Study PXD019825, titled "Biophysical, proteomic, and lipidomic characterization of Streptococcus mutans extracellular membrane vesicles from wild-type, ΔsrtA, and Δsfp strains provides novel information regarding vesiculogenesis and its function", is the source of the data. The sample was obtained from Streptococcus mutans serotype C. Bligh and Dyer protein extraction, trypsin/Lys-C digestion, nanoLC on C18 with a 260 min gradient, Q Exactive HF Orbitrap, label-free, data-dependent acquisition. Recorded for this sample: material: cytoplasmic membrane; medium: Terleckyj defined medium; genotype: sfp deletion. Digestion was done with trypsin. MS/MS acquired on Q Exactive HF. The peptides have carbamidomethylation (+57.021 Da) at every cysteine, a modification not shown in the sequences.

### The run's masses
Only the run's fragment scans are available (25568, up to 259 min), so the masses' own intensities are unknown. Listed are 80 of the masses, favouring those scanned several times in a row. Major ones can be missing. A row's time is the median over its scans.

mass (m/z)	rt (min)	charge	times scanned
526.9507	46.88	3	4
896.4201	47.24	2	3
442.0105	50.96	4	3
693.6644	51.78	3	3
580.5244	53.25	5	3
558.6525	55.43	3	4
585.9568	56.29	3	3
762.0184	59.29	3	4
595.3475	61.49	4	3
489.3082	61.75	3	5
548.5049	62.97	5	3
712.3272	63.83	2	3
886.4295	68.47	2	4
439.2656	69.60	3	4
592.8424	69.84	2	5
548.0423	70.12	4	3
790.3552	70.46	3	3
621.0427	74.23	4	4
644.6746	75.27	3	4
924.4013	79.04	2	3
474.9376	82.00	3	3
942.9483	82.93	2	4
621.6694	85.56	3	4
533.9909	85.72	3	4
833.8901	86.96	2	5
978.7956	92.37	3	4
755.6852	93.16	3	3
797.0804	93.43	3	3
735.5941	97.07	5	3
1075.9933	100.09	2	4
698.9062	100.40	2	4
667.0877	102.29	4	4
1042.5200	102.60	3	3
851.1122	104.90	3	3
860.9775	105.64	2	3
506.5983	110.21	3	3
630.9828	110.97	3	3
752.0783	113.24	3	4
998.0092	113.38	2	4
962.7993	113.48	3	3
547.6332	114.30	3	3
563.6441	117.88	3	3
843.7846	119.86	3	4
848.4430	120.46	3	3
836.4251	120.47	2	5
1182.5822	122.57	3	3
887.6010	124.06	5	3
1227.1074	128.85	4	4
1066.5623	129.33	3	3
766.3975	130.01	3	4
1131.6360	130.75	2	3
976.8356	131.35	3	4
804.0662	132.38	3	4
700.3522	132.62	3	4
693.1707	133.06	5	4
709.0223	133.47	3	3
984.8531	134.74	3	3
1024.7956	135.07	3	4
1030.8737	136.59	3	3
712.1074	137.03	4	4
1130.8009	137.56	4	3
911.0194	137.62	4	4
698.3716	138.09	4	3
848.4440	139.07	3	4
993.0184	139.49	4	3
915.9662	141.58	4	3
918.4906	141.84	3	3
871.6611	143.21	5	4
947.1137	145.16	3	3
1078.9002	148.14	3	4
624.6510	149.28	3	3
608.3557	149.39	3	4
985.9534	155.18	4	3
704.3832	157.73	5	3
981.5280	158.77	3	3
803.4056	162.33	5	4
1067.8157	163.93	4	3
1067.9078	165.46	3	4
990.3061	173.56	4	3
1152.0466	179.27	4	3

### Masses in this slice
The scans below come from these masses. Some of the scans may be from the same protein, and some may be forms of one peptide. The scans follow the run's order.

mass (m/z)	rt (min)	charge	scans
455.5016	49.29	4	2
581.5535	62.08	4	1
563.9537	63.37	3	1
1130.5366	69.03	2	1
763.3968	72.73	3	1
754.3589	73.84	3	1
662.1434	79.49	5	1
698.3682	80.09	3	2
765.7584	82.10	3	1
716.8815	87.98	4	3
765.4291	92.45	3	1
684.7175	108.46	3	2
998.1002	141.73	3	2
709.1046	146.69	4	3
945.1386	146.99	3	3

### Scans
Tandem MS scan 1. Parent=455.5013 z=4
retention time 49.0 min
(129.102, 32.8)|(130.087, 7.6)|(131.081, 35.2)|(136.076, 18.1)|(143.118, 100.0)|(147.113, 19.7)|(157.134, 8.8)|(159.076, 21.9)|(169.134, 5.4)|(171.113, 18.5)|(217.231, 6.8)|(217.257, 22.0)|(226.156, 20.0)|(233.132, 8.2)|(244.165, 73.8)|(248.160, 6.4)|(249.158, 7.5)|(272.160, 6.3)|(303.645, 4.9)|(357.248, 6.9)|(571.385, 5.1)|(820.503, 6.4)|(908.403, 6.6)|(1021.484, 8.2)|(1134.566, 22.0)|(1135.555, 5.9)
Marked peaks: 147.113 (y1), 244.165 (y2), 357.248 (y3), 820.503 (y7), 171.113 (b2), 129.102 (y1-H2O), 130.087 (y1-NH3), 226.156 (y2-H2O), 143.118 (a2), 131.081 (internal SA-CO), 159.076 (internal SA), 272.160 (internal ISA), 136.076 (imm Y)
Peptide: GISALYEQHHNVILPK
P(correct): 90%
From: Clp-like ATP-dependent protease, ATP-binding subunit (clp, Q8DUH3)

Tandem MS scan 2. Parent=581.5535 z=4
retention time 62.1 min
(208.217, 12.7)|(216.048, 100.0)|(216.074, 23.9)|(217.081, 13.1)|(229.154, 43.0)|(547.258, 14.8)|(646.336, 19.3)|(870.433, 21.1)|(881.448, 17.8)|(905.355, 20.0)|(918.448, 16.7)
Marked peaks: 881.448 (y7), 547.258 (b4), 646.336 (b5)
Peptide: RFNEVKVNAPSAEDTYEILK
P(correct): 60%
From: Clp-like ATP-dependent protease, ATP-binding subunit (clp, Q8DUH3), if the peptide is right

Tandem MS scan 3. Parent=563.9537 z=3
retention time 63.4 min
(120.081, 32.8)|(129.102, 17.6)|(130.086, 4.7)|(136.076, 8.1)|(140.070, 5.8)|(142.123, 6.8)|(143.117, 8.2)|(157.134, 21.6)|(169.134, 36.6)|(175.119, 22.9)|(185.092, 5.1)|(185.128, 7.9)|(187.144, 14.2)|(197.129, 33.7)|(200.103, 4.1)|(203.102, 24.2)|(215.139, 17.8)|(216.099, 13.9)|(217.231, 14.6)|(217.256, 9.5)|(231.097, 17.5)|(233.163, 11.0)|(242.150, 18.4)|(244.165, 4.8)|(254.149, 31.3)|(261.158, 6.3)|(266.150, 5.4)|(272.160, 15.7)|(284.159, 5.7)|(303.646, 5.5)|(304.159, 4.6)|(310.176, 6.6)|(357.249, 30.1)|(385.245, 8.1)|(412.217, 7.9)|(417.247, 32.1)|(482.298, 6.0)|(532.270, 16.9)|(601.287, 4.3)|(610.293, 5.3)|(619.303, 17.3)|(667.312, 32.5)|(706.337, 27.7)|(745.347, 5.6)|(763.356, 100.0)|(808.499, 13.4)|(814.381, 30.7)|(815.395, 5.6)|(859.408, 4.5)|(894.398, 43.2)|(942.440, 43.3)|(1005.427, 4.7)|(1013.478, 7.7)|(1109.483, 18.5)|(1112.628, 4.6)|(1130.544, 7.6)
Marked peaks: 175.119 (y1), 304.159 (y2), 417.247 (y3), 532.270 (y4), 619.303 (y5), 706.337 (y6), 763.356 (y7), 894.398 (y8), 1109.483 (y10), 215.139 (b2), 272.160 (b3), 385.245 (b4), 482.298 (b5), 601.287 (y5-H2O), 745.347 (y7-H2O), 1005.427 (y9-NH3), 197.129 (b2-H2O), 254.149 (b3-H2O), 187.144 (a2), 244.165 (a3), 357.249 (a4), 216.099 (internal SQ), 266.150 (internal PVS-H2O), 284.159 (internal PVS), 412.217 (internal PVSQ)
Peptide: LTGIPVSQMGSSDIER
P(correct): 99%
From: Clp-like ATP-dependent protease, ATP-binding subunit (clp, Q8DUH3)

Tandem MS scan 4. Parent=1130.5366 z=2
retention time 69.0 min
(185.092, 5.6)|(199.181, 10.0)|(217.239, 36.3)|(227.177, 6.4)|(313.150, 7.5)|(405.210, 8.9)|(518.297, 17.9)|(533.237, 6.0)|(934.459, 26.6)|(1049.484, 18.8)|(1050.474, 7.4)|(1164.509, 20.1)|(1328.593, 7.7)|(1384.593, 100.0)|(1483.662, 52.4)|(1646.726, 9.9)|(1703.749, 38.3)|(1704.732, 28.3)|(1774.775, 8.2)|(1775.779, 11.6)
Marked peaks: 405.210 (y3), 518.297 (y4), 934.459 (y8), 1049.484 (y9), 1164.509 (y10), 1384.593 (y12), 1483.662 (y13), 1646.726 (y14), 1703.749 (y15), 1774.775 (y16), 227.177 (b2), 199.181 (a2), 1775.779 (y16 13C)
Peptide: LIGTTAGYVGYDDNSNTLTER
P(correct): 99%
From: Clp-like ATP-dependent protease, ATP-binding subunit (clp, Q8DUH3)

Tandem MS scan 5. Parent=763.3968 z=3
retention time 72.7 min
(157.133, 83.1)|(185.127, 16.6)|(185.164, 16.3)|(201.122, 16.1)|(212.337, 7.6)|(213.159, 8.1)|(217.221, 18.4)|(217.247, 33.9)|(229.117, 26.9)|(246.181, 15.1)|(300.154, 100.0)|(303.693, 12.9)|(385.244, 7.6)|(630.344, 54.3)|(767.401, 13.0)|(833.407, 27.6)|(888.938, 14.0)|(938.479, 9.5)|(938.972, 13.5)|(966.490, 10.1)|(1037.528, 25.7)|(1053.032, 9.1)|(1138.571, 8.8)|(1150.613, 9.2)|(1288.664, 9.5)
Marked peaks: 246.181 (y2), 630.344 (y6), 767.401 (y7), 966.490 (y9), 1037.528 (y10), 1150.613 (y11), 888.938 (y17++), 938.479 (y18++), 185.127 (b2), 300.154 (b3), 1138.571 (b11), 157.133 (a2), 185.164 (internal LV-CO), 201.122 (internal ID-CO), 213.159 (internal LV), 229.117 (internal ID)
Peptide: AIDLVDMTAAHLAAQHPATDVK
P(correct): 90%
From: Clp-like ATP-dependent protease, ATP-binding subunit (clp, Q8DUH3)

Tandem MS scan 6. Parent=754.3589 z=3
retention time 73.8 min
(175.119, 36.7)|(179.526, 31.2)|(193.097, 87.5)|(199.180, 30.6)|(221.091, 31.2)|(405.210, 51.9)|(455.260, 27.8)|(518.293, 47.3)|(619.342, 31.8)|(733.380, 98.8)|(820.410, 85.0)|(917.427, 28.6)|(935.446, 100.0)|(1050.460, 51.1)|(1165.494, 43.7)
Relative to scan 4, this peptide measures about 1.00 Da heavier. Shared peaks include that scan's y3 and y4. Moved by the same mass: scan 4's y8 to 935.446, y9 to 1050.460, y10 to 1165.494.
Marked peaks: 175.119 (y1), 405.210 (y3), 518.293 (y4), 619.342 (y5), 733.380 (y6), 820.410 (y7), 935.446 (y8), 1050.460 (y9), 1165.494 (y10), 917.427 (y8-H2O), 199.180 (a2), 193.097 (internal GY-CO), 221.091 (internal GY)
Peptide: LIGTTAGYVGYDDN[+0.9840]SNTLTER
P(correct): 90%
From: Clp-like ATP-dependent protease, ATP-binding subunit (clp, Q8DUH3)

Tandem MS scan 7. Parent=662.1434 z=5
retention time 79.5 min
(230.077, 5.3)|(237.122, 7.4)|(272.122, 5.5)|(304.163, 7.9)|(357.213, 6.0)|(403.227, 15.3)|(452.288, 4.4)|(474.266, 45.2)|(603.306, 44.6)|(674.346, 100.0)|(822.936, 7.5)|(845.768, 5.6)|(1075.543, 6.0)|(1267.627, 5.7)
Marked peaks: 304.163 (y2), 403.227 (y3), 474.266 (y4), 603.306 (y5), 674.346 (y6), 357.213 (b3), 1267.627 (b23++), 1075.543 (y20-H2O++), 452.288 (b4-H2O), 230.077 (internal DN), 272.122 (internal AEA)
Peptide: IDKLQAQIDNHTEGQKVTATINDVAEAVER
P(correct): 60%
From: Clp-like ATP-dependent protease, ATP-binding subunit (clp, Q8DUH3), if the peptide is right

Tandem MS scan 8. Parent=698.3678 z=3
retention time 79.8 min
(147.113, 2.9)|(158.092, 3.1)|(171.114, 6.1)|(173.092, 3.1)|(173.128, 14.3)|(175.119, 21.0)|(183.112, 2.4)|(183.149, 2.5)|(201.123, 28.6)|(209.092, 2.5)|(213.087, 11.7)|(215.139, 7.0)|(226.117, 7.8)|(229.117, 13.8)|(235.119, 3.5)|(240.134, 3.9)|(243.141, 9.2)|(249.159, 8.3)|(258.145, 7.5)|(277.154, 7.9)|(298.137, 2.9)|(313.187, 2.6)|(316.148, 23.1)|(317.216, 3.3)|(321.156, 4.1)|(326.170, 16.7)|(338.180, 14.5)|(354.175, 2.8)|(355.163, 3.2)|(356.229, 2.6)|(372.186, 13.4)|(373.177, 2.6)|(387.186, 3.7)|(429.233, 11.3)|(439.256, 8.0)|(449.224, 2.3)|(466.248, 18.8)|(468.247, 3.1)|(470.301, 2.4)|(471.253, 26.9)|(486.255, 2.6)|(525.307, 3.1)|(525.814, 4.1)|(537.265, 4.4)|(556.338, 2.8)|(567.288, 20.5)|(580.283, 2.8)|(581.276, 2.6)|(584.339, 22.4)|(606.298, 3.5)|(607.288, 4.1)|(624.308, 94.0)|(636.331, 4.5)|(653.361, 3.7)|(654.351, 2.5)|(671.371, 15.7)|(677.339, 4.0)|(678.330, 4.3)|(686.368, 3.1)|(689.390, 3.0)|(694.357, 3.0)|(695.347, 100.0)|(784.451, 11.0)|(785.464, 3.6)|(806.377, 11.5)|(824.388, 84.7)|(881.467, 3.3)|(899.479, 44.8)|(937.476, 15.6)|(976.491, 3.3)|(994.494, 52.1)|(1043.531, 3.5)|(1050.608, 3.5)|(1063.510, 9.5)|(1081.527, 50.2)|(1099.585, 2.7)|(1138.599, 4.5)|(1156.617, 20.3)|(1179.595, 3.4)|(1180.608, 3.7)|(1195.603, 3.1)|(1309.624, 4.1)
Marked peaks: 175.119 (y1), 338.180 (y2), 567.288 (y4), 624.308 (y5), 695.347 (y6), 824.388 (y7), 937.476 (y8), 994.494 (y9), 1081.527 (y10), 1309.624 (y12), 243.141 (b2), 372.186 (b3), 471.253 (b4), 584.339 (b5), 671.371 (b6), 784.451 (b7), 899.479 (b8), 1099.585 (b10), 1156.617 (b11), 158.092 (y1-NH3), 321.156 (y2-NH3), 606.298 (y5-H2O), 607.288 (y5-NH3), 677.339 (y6-H2O), 678.330 (y6-NH3), 806.377 (y7-H2O), 976.491 (y9-H2O), 1063.510 (y10-H2O), 226.117 (b2-NH3), 354.175 (b3-H2O), 355.163 (b3-NH3), 653.361 (b6-H2O), 654.351 (b6-NH3), 881.467 (b8-H2O), 1138.599 (b11-H2O), 171.114 (internal GL), 173.128 (internal IS-CO), 183.112 (internal IS-H2O), 201.123 (internal IS), 229.117 (internal EV), 240.134 (internal KE-H2O), 258.145 (internal KE), 298.137 (internal SID-H2O), 316.148 (internal SID), 387.186 (internal SGLE), 429.233 (internal EVIS)
Peptide: NKEVISIDISGLEAGTQYR
P(correct): 99%
From: Clp-like ATP-dependent protease, ATP-binding subunit (clp, Q8DUH3)

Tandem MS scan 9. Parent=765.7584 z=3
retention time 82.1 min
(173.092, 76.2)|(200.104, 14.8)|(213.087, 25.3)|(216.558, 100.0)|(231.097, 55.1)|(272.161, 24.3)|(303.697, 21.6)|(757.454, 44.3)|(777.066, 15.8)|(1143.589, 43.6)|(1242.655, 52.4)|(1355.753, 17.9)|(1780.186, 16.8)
Marked peaks: 757.454 (y7), 1143.589 (y11), 1242.655 (y12), 1355.753 (y13), 173.092 (b2), 272.161 (b3), 200.104 (internal AQ)
Peptide: TAVVEGLAQAIVN[+0.9840]GDVPASIKNK
P(correct): 85%
From: Clp-like ATP-dependent protease, ATP-binding subunit (clp, Q8DUH3)

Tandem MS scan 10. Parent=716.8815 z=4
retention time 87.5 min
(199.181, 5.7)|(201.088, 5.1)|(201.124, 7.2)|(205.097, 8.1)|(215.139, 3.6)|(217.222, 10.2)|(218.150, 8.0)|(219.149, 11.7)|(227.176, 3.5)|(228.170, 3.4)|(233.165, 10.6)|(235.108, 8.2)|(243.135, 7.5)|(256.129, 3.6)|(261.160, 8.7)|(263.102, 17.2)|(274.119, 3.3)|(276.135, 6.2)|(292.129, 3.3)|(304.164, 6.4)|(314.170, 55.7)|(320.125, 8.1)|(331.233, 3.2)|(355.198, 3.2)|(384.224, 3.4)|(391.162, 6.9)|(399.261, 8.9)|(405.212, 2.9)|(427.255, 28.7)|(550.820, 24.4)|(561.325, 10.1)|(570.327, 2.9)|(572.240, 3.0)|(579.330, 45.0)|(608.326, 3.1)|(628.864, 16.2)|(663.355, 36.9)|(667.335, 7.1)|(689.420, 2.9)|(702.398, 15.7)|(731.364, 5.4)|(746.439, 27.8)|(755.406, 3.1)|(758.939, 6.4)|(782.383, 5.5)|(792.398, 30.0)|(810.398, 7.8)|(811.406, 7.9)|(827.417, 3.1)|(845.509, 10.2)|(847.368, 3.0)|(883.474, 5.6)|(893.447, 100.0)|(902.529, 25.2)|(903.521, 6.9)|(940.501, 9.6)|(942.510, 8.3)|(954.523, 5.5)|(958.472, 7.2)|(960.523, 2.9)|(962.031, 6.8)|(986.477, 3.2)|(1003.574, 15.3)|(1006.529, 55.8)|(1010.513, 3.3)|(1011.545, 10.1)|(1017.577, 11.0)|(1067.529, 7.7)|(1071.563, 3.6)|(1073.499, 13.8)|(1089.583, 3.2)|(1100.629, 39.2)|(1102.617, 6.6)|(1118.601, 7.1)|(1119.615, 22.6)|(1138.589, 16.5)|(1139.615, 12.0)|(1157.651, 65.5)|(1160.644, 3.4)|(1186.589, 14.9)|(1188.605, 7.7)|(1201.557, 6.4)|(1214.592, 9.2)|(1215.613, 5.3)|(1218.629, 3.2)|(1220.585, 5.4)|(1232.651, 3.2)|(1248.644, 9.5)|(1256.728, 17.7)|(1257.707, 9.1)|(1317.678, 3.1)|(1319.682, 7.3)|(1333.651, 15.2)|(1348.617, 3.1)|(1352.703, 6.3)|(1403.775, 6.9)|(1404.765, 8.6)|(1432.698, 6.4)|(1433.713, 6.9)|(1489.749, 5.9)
Marked peaks: 218.150 (y2), 331.233 (y3), 561.325 (y5), 689.420 (y6), 746.439 (y7), 845.509 (y8), 902.529 (y9), 1003.574 (y10), 1100.629 (y11), 550.820 (y11++), 1157.651 (y12), 579.330 (y12++), 1256.728 (y13), 628.864 (y13++), 702.398 (y14++), 758.939 (y15++), 276.135 (b3), 391.162 (b4), 847.368 (b8), 1201.557 (b12), 1348.617 (b13), 731.364 (b14++), 201.124 (y2-NH3), 570.327 (y12-H2O++), 256.129 (internal GPT), 274.119 (internal GSF-H2O), 292.129 (internal GSF), 304.164 (internal FVG), 314.170 (internal ELA), 320.125 (internal GFD), 355.198 (internal PIGS), 405.212 (internal IGSF)
Peptide: AGFDEGNRPIGSFLFVGPTGVGKTELAK
P(correct): 99%
From: Clp-like ATP-dependent protease, ATP-binding subunit (clp, Q8DUH3)

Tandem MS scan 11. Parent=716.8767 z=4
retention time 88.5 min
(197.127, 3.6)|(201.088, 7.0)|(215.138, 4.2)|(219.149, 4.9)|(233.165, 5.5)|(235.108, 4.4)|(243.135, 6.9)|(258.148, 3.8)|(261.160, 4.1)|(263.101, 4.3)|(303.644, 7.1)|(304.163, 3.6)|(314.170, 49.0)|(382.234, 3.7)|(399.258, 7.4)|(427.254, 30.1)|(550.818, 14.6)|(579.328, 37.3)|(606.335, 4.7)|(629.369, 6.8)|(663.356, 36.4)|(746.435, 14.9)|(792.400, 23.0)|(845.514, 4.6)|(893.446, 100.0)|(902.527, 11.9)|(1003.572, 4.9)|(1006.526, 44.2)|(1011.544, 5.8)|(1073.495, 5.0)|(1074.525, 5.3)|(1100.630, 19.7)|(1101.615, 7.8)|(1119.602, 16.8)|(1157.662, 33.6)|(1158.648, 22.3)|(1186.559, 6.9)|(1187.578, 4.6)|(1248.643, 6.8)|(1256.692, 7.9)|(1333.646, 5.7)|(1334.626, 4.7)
Same precursor as scan 10. The peaks in common include that scan's y7, y8, y9, y10, y11, y11++, y12 and y12++.
Marked peaks: 746.435 (y7), 845.514 (y8), 902.527 (y9), 1003.572 (y10), 1100.630 (y11), 550.818 (y11++), 1157.662 (y12), 579.328 (y12++), 304.163 (internal FVG), 314.170 (internal ELA)
Peptide: AGFDEGNRPIGSFLFVGPTGVGKTELAK
P(correct): 60%
From: Clp-like ATP-dependent protease, ATP-binding subunit (clp, Q8DUH3), if the peptide is right

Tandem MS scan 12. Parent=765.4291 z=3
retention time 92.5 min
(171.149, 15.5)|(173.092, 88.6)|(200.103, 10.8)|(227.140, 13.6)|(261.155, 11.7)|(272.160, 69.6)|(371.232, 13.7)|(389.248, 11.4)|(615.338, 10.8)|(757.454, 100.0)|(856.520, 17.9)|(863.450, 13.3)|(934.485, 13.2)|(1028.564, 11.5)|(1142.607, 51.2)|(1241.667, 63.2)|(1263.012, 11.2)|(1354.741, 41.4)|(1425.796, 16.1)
Compared with scan 9, this peptide measures about 0.99 Da lighter. Shared peaks include scan 9's b2, b3 and y7. Shifted by that mass: that scan's y11 to 1142.607, y12 to 1241.667, y13 to 1354.741.
Marked peaks: 261.155 (y2), 389.248 (y3), 757.454 (y7), 856.520 (y8), 1028.564 (y10), 1142.607 (y11), 1241.667 (y12), 1354.741 (y13), 1425.796 (y14), 173.092 (b2), 272.160 (b3), 371.232 (b4), 200.103 (internal AQ)
Peptide: TAVVEGLAQAIVNGDVPASIKNK
P(correct): 99%
From: Clp-like ATP-dependent protease, ATP-binding subunit (clp, Q8DUH3)

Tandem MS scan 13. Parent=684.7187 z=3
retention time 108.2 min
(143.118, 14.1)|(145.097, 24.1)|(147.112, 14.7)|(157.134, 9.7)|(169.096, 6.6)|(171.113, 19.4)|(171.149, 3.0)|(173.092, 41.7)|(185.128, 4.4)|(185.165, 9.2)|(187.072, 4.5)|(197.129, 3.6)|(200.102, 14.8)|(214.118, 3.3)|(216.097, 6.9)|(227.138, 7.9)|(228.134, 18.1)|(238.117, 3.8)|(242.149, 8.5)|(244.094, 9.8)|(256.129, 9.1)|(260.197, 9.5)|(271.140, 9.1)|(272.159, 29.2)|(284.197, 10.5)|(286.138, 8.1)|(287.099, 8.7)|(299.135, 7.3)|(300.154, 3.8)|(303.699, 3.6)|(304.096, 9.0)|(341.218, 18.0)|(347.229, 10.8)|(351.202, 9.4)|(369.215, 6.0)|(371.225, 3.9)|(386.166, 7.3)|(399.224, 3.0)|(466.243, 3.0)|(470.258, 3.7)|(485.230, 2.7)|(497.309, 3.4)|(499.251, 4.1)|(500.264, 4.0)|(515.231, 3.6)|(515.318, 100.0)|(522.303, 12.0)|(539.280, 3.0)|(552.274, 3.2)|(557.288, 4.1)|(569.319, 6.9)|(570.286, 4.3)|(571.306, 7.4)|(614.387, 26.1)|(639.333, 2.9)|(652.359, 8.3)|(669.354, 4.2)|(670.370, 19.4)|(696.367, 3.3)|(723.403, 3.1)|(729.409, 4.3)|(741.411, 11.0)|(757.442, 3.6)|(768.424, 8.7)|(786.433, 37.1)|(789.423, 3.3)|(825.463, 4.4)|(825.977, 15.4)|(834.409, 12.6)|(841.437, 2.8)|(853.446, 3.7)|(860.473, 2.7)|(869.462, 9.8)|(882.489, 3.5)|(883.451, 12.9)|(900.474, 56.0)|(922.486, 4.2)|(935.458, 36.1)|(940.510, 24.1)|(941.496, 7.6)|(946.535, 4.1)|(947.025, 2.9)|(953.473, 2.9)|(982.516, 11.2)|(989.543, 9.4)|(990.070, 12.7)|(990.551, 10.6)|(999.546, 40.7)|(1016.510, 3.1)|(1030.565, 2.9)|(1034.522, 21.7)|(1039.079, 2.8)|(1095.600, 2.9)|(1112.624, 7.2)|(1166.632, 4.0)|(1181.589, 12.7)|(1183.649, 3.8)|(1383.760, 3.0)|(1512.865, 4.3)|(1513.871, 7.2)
Relative to scan 12, the neutral mass is about 242.13 Da lighter. The peaks in common include scan 12's b2, b3 and b4. Shifted by that mass: that scan's y3 to 147.112 (y1 here), y7 to 515.318 (y5 here), y8 to 614.387 (y6 here), y10 to 786.433 (y8 here), y11 to 900.474 (y9 here).
Marked peaks: 147.112 (y1), 260.197 (y2), 347.229 (y3), 515.318 (y5), 614.387 (y6), 729.409 (y7), 786.433 (y8), 900.474 (y9), 999.546 (y10), 1112.624 (y11), 1183.649 (y12), 173.092 (b2), 272.159 (b3), 371.225 (b4), 500.264 (b5), 557.288 (b6), 670.370 (b7), 741.411 (b8), 869.462 (b9), 940.510 (b10), 497.309 (y5-H2O), 768.424 (y8-H2O), 883.451 (y9-NH3), 982.516 (y10-NH3), 1095.600 (y11-NH3), 1166.632 (y12-NH3), 882.489 (y18-NH3++), 539.280 (b6-H2O), 652.359 (b7-H2O), 723.403 (b8-H2O), 922.486 (b10-H2O), 145.097 (a2), 143.118 (internal AV-CO), 157.134 (internal LA-CO), 169.096 (internal PA), 171.113 (internal AV), 185.128 (internal LA), 187.072 (internal EG), 197.129 (internal VP), 200.102 (internal AQ), 214.118 (internal VN), 238.117 (internal PAS-H2O), 242.149 (internal GLA), 256.129 (internal PAS), 271.140 (internal AQA), 284.197 (internal AIV), 286.138 (internal VEG), 287.099 (internal NGD), 300.154 (internal EGL), 386.166 (internal VNGD), 399.224 (internal AVVE)
Peptide: TAVVEGLAQAIVNGDVPASIK
P(correct): 99%
From: Clp-like ATP-dependent protease, ATP-binding subunit (clp, Q8DUH3)

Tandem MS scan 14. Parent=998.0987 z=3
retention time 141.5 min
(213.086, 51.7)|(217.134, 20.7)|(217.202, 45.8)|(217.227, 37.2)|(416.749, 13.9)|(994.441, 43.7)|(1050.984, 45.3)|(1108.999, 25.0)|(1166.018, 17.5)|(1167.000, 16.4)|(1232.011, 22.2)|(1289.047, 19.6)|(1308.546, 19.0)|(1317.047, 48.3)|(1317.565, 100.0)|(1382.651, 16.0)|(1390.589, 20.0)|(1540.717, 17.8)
Marked peaks: 994.441 (y17++), 1050.984 (y18++), 1166.018 (y20++), 1317.047 (y23++), 1390.589 (y24++), 213.086 (b2), 1308.546 (y23-NH3++)
Peptide: DPFGNMDDIFNQLMGNMGGYNSENRR
P(correct): 60%
From: Clp-like ATP-dependent protease, ATP-binding subunit (clp, Q8DUH3), if the peptide is right

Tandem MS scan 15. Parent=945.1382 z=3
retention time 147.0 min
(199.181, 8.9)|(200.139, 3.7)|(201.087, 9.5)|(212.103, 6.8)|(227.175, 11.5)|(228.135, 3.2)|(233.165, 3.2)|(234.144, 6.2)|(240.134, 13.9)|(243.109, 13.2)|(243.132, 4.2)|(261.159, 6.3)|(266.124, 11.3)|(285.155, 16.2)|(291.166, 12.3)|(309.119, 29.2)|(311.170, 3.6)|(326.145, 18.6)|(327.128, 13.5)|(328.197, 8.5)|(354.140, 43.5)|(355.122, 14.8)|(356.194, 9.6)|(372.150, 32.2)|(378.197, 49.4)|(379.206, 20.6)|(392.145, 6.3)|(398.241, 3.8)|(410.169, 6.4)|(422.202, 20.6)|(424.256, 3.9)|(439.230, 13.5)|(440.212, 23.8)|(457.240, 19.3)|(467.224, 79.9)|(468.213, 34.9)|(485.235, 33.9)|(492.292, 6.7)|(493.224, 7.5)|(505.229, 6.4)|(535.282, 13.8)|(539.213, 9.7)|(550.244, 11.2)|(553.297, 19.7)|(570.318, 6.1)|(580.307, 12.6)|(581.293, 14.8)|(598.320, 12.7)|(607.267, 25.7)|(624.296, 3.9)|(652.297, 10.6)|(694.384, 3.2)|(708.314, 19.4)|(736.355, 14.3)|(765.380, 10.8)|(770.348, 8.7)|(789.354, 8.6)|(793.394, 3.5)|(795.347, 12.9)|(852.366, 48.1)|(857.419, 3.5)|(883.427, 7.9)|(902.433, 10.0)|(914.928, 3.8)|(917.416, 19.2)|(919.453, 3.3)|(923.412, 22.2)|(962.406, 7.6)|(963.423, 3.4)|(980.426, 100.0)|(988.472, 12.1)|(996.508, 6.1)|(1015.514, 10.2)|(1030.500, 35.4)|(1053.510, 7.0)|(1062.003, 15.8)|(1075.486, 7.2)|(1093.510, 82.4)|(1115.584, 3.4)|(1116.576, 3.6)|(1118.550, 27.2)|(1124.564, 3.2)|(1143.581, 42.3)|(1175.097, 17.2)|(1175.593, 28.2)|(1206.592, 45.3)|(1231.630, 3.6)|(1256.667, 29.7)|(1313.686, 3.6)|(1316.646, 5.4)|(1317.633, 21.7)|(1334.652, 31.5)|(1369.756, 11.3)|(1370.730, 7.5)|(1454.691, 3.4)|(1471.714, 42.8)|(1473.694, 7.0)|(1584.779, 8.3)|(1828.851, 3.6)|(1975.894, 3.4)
Marked peaks: 234.144 (y2), 291.166 (y3), 378.197 (y4), 493.224 (y5), 550.244 (y6), 607.267 (y7), 708.314 (y8), 795.347 (y9), 852.366 (y10), 923.412 (y11), 980.426 (y12), 1093.510 (y13), 1206.592 (y14), 1334.652 (y15), 1471.714 (y16), 736.355 (y16++), 1584.779 (y17), 857.419 (y18++), 1828.851 (y19), 914.928 (y19++), 988.472 (y20++), 1062.003 (y21++), 1118.550 (y22++), 1175.097 (y23++), 1231.630 (y24++), 201.087 (b2), 372.150 (b4), 485.235 (b5), 598.320 (b6), 962.406 (y12-H2O), 1075.486 (y13-H2O), 1316.646 (y15-H2O), 1317.633 (y15-NH3), 1454.691 (y16-NH3), 354.140 (b4-H2O), 355.122 (b4-NH3), 467.224 (b5-H2O), 468.213 (b5-NH3), 580.307 (b6-H2O), 581.293 (b6-NH3), 694.384 (b7-NH3), 457.240 (a5), 199.181 (internal II-CO), 200.139 (internal NI-CO), 227.175 (internal II), 228.135 (internal NI), 233.165 (internal LF-CO), 243.109 (internal AGN), 243.132 (internal EI), 261.159 (internal LF), 266.124 (internal HQ), 285.155 (internal GNI), 356.194 (internal AGNI), 379.206 (internal IHQ), 392.145 (internal FDE), 398.241 (internal GNII), 410.169 (internal FFD), 492.292 (internal IHQI), 505.229 (internal FDEI), 539.213 (internal FFDE), 1175.593 (y23++ 13C)
Peptide: EAGNIILFFDEIHQILGAGSTGGDSGSK
P(correct): 99%
From: Clp-like ATP-dependent protease, ATP-binding subunit (clp, Q8DUH3)

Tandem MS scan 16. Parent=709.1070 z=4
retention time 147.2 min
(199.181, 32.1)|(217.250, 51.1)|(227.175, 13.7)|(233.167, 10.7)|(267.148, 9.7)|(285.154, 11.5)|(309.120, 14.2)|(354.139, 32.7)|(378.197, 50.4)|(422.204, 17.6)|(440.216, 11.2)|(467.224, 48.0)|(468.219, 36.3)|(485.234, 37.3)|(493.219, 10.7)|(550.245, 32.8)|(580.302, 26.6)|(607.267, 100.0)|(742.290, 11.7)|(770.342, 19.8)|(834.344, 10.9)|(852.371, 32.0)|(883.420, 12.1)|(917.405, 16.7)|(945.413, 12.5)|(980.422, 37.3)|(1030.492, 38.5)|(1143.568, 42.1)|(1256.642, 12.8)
The same neutral mass as scan 15, at another charge and at about the same time. Shared peaks include scan 15's b5, y4, y5, y6, y7, y10 and y12.
Marked peaks: 378.197 (y4), 493.219 (y5), 550.245 (y6), 607.267 (y7), 852.371 (y10), 980.422 (y12), 485.234 (b5), 354.139 (b4-H2O), 467.224 (b5-H2O), 580.302 (b6-H2O), 199.181 (internal II-CO), 227.175 (internal II), 285.154 (internal GNI)
Peptide: EAGNIILFFDEIHQILGAGSTGGDSGSK
P(correct): 90%
From: Clp-like ATP-dependent protease, ATP-binding subunit (clp, Q8DUH3)

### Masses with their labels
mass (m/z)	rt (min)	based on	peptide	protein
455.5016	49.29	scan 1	GISALYEQHHNVILPK	clp
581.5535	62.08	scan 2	RFNEVKVNAPSAEDTYEILK (uncertain)	clp, if the peptide is right
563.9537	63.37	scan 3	LTGIPVSQMGSSDIER	clp
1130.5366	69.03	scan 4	LIGTTAGYVGYDDNSNTLTER	clp
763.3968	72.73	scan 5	AIDLVDMTAAHLAAQHPATDVK	clp
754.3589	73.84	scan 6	LIGTTAGYVGYDDN[+0.9840]SNTLTER	clp
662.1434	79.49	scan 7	IDKLQAQIDNHTEGQKVTATINDVAEAVER (uncertain)	clp, if the peptide is right
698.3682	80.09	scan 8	NKEVISIDISGLEAGTQYR	clp
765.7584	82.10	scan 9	TAVVEGLAQAIVN[+0.9840]GDVPASIKNK	clp
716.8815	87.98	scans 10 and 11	AGFDEGNRPIGSFLFVGPTGVGKTELAK	clp
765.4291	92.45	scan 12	TAVVEGLAQAIVNGDVPASIKNK	clp
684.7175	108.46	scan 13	TAVVEGLAQAIVNGDVPASIK	clp
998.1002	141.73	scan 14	DPFGNMDDIFNQLMGNMGGYNSENRR (uncertain)	clp, if the peptide is right
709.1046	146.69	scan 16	EAGNIILFFDEIHQILGAGSTGGDSGSK	clp
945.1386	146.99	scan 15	EAGNIILFFDEIHQILGAGSTGGDSGSK	clp

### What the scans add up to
- Scans 1, 3, 4, 5, 6, 8, 9, 10, 12, 13, 15 and 16: 9 peptides of Clp-like ATP-dependent protease, ATP-binding subunit (clp, Q8DUH3). These scans cover residues 129-168, 184-211, 270-285, 308-329, 391-406, 437-464 and 494-514 of its 701 residues. Scans 2, 7, 11 and 14 may belong here too.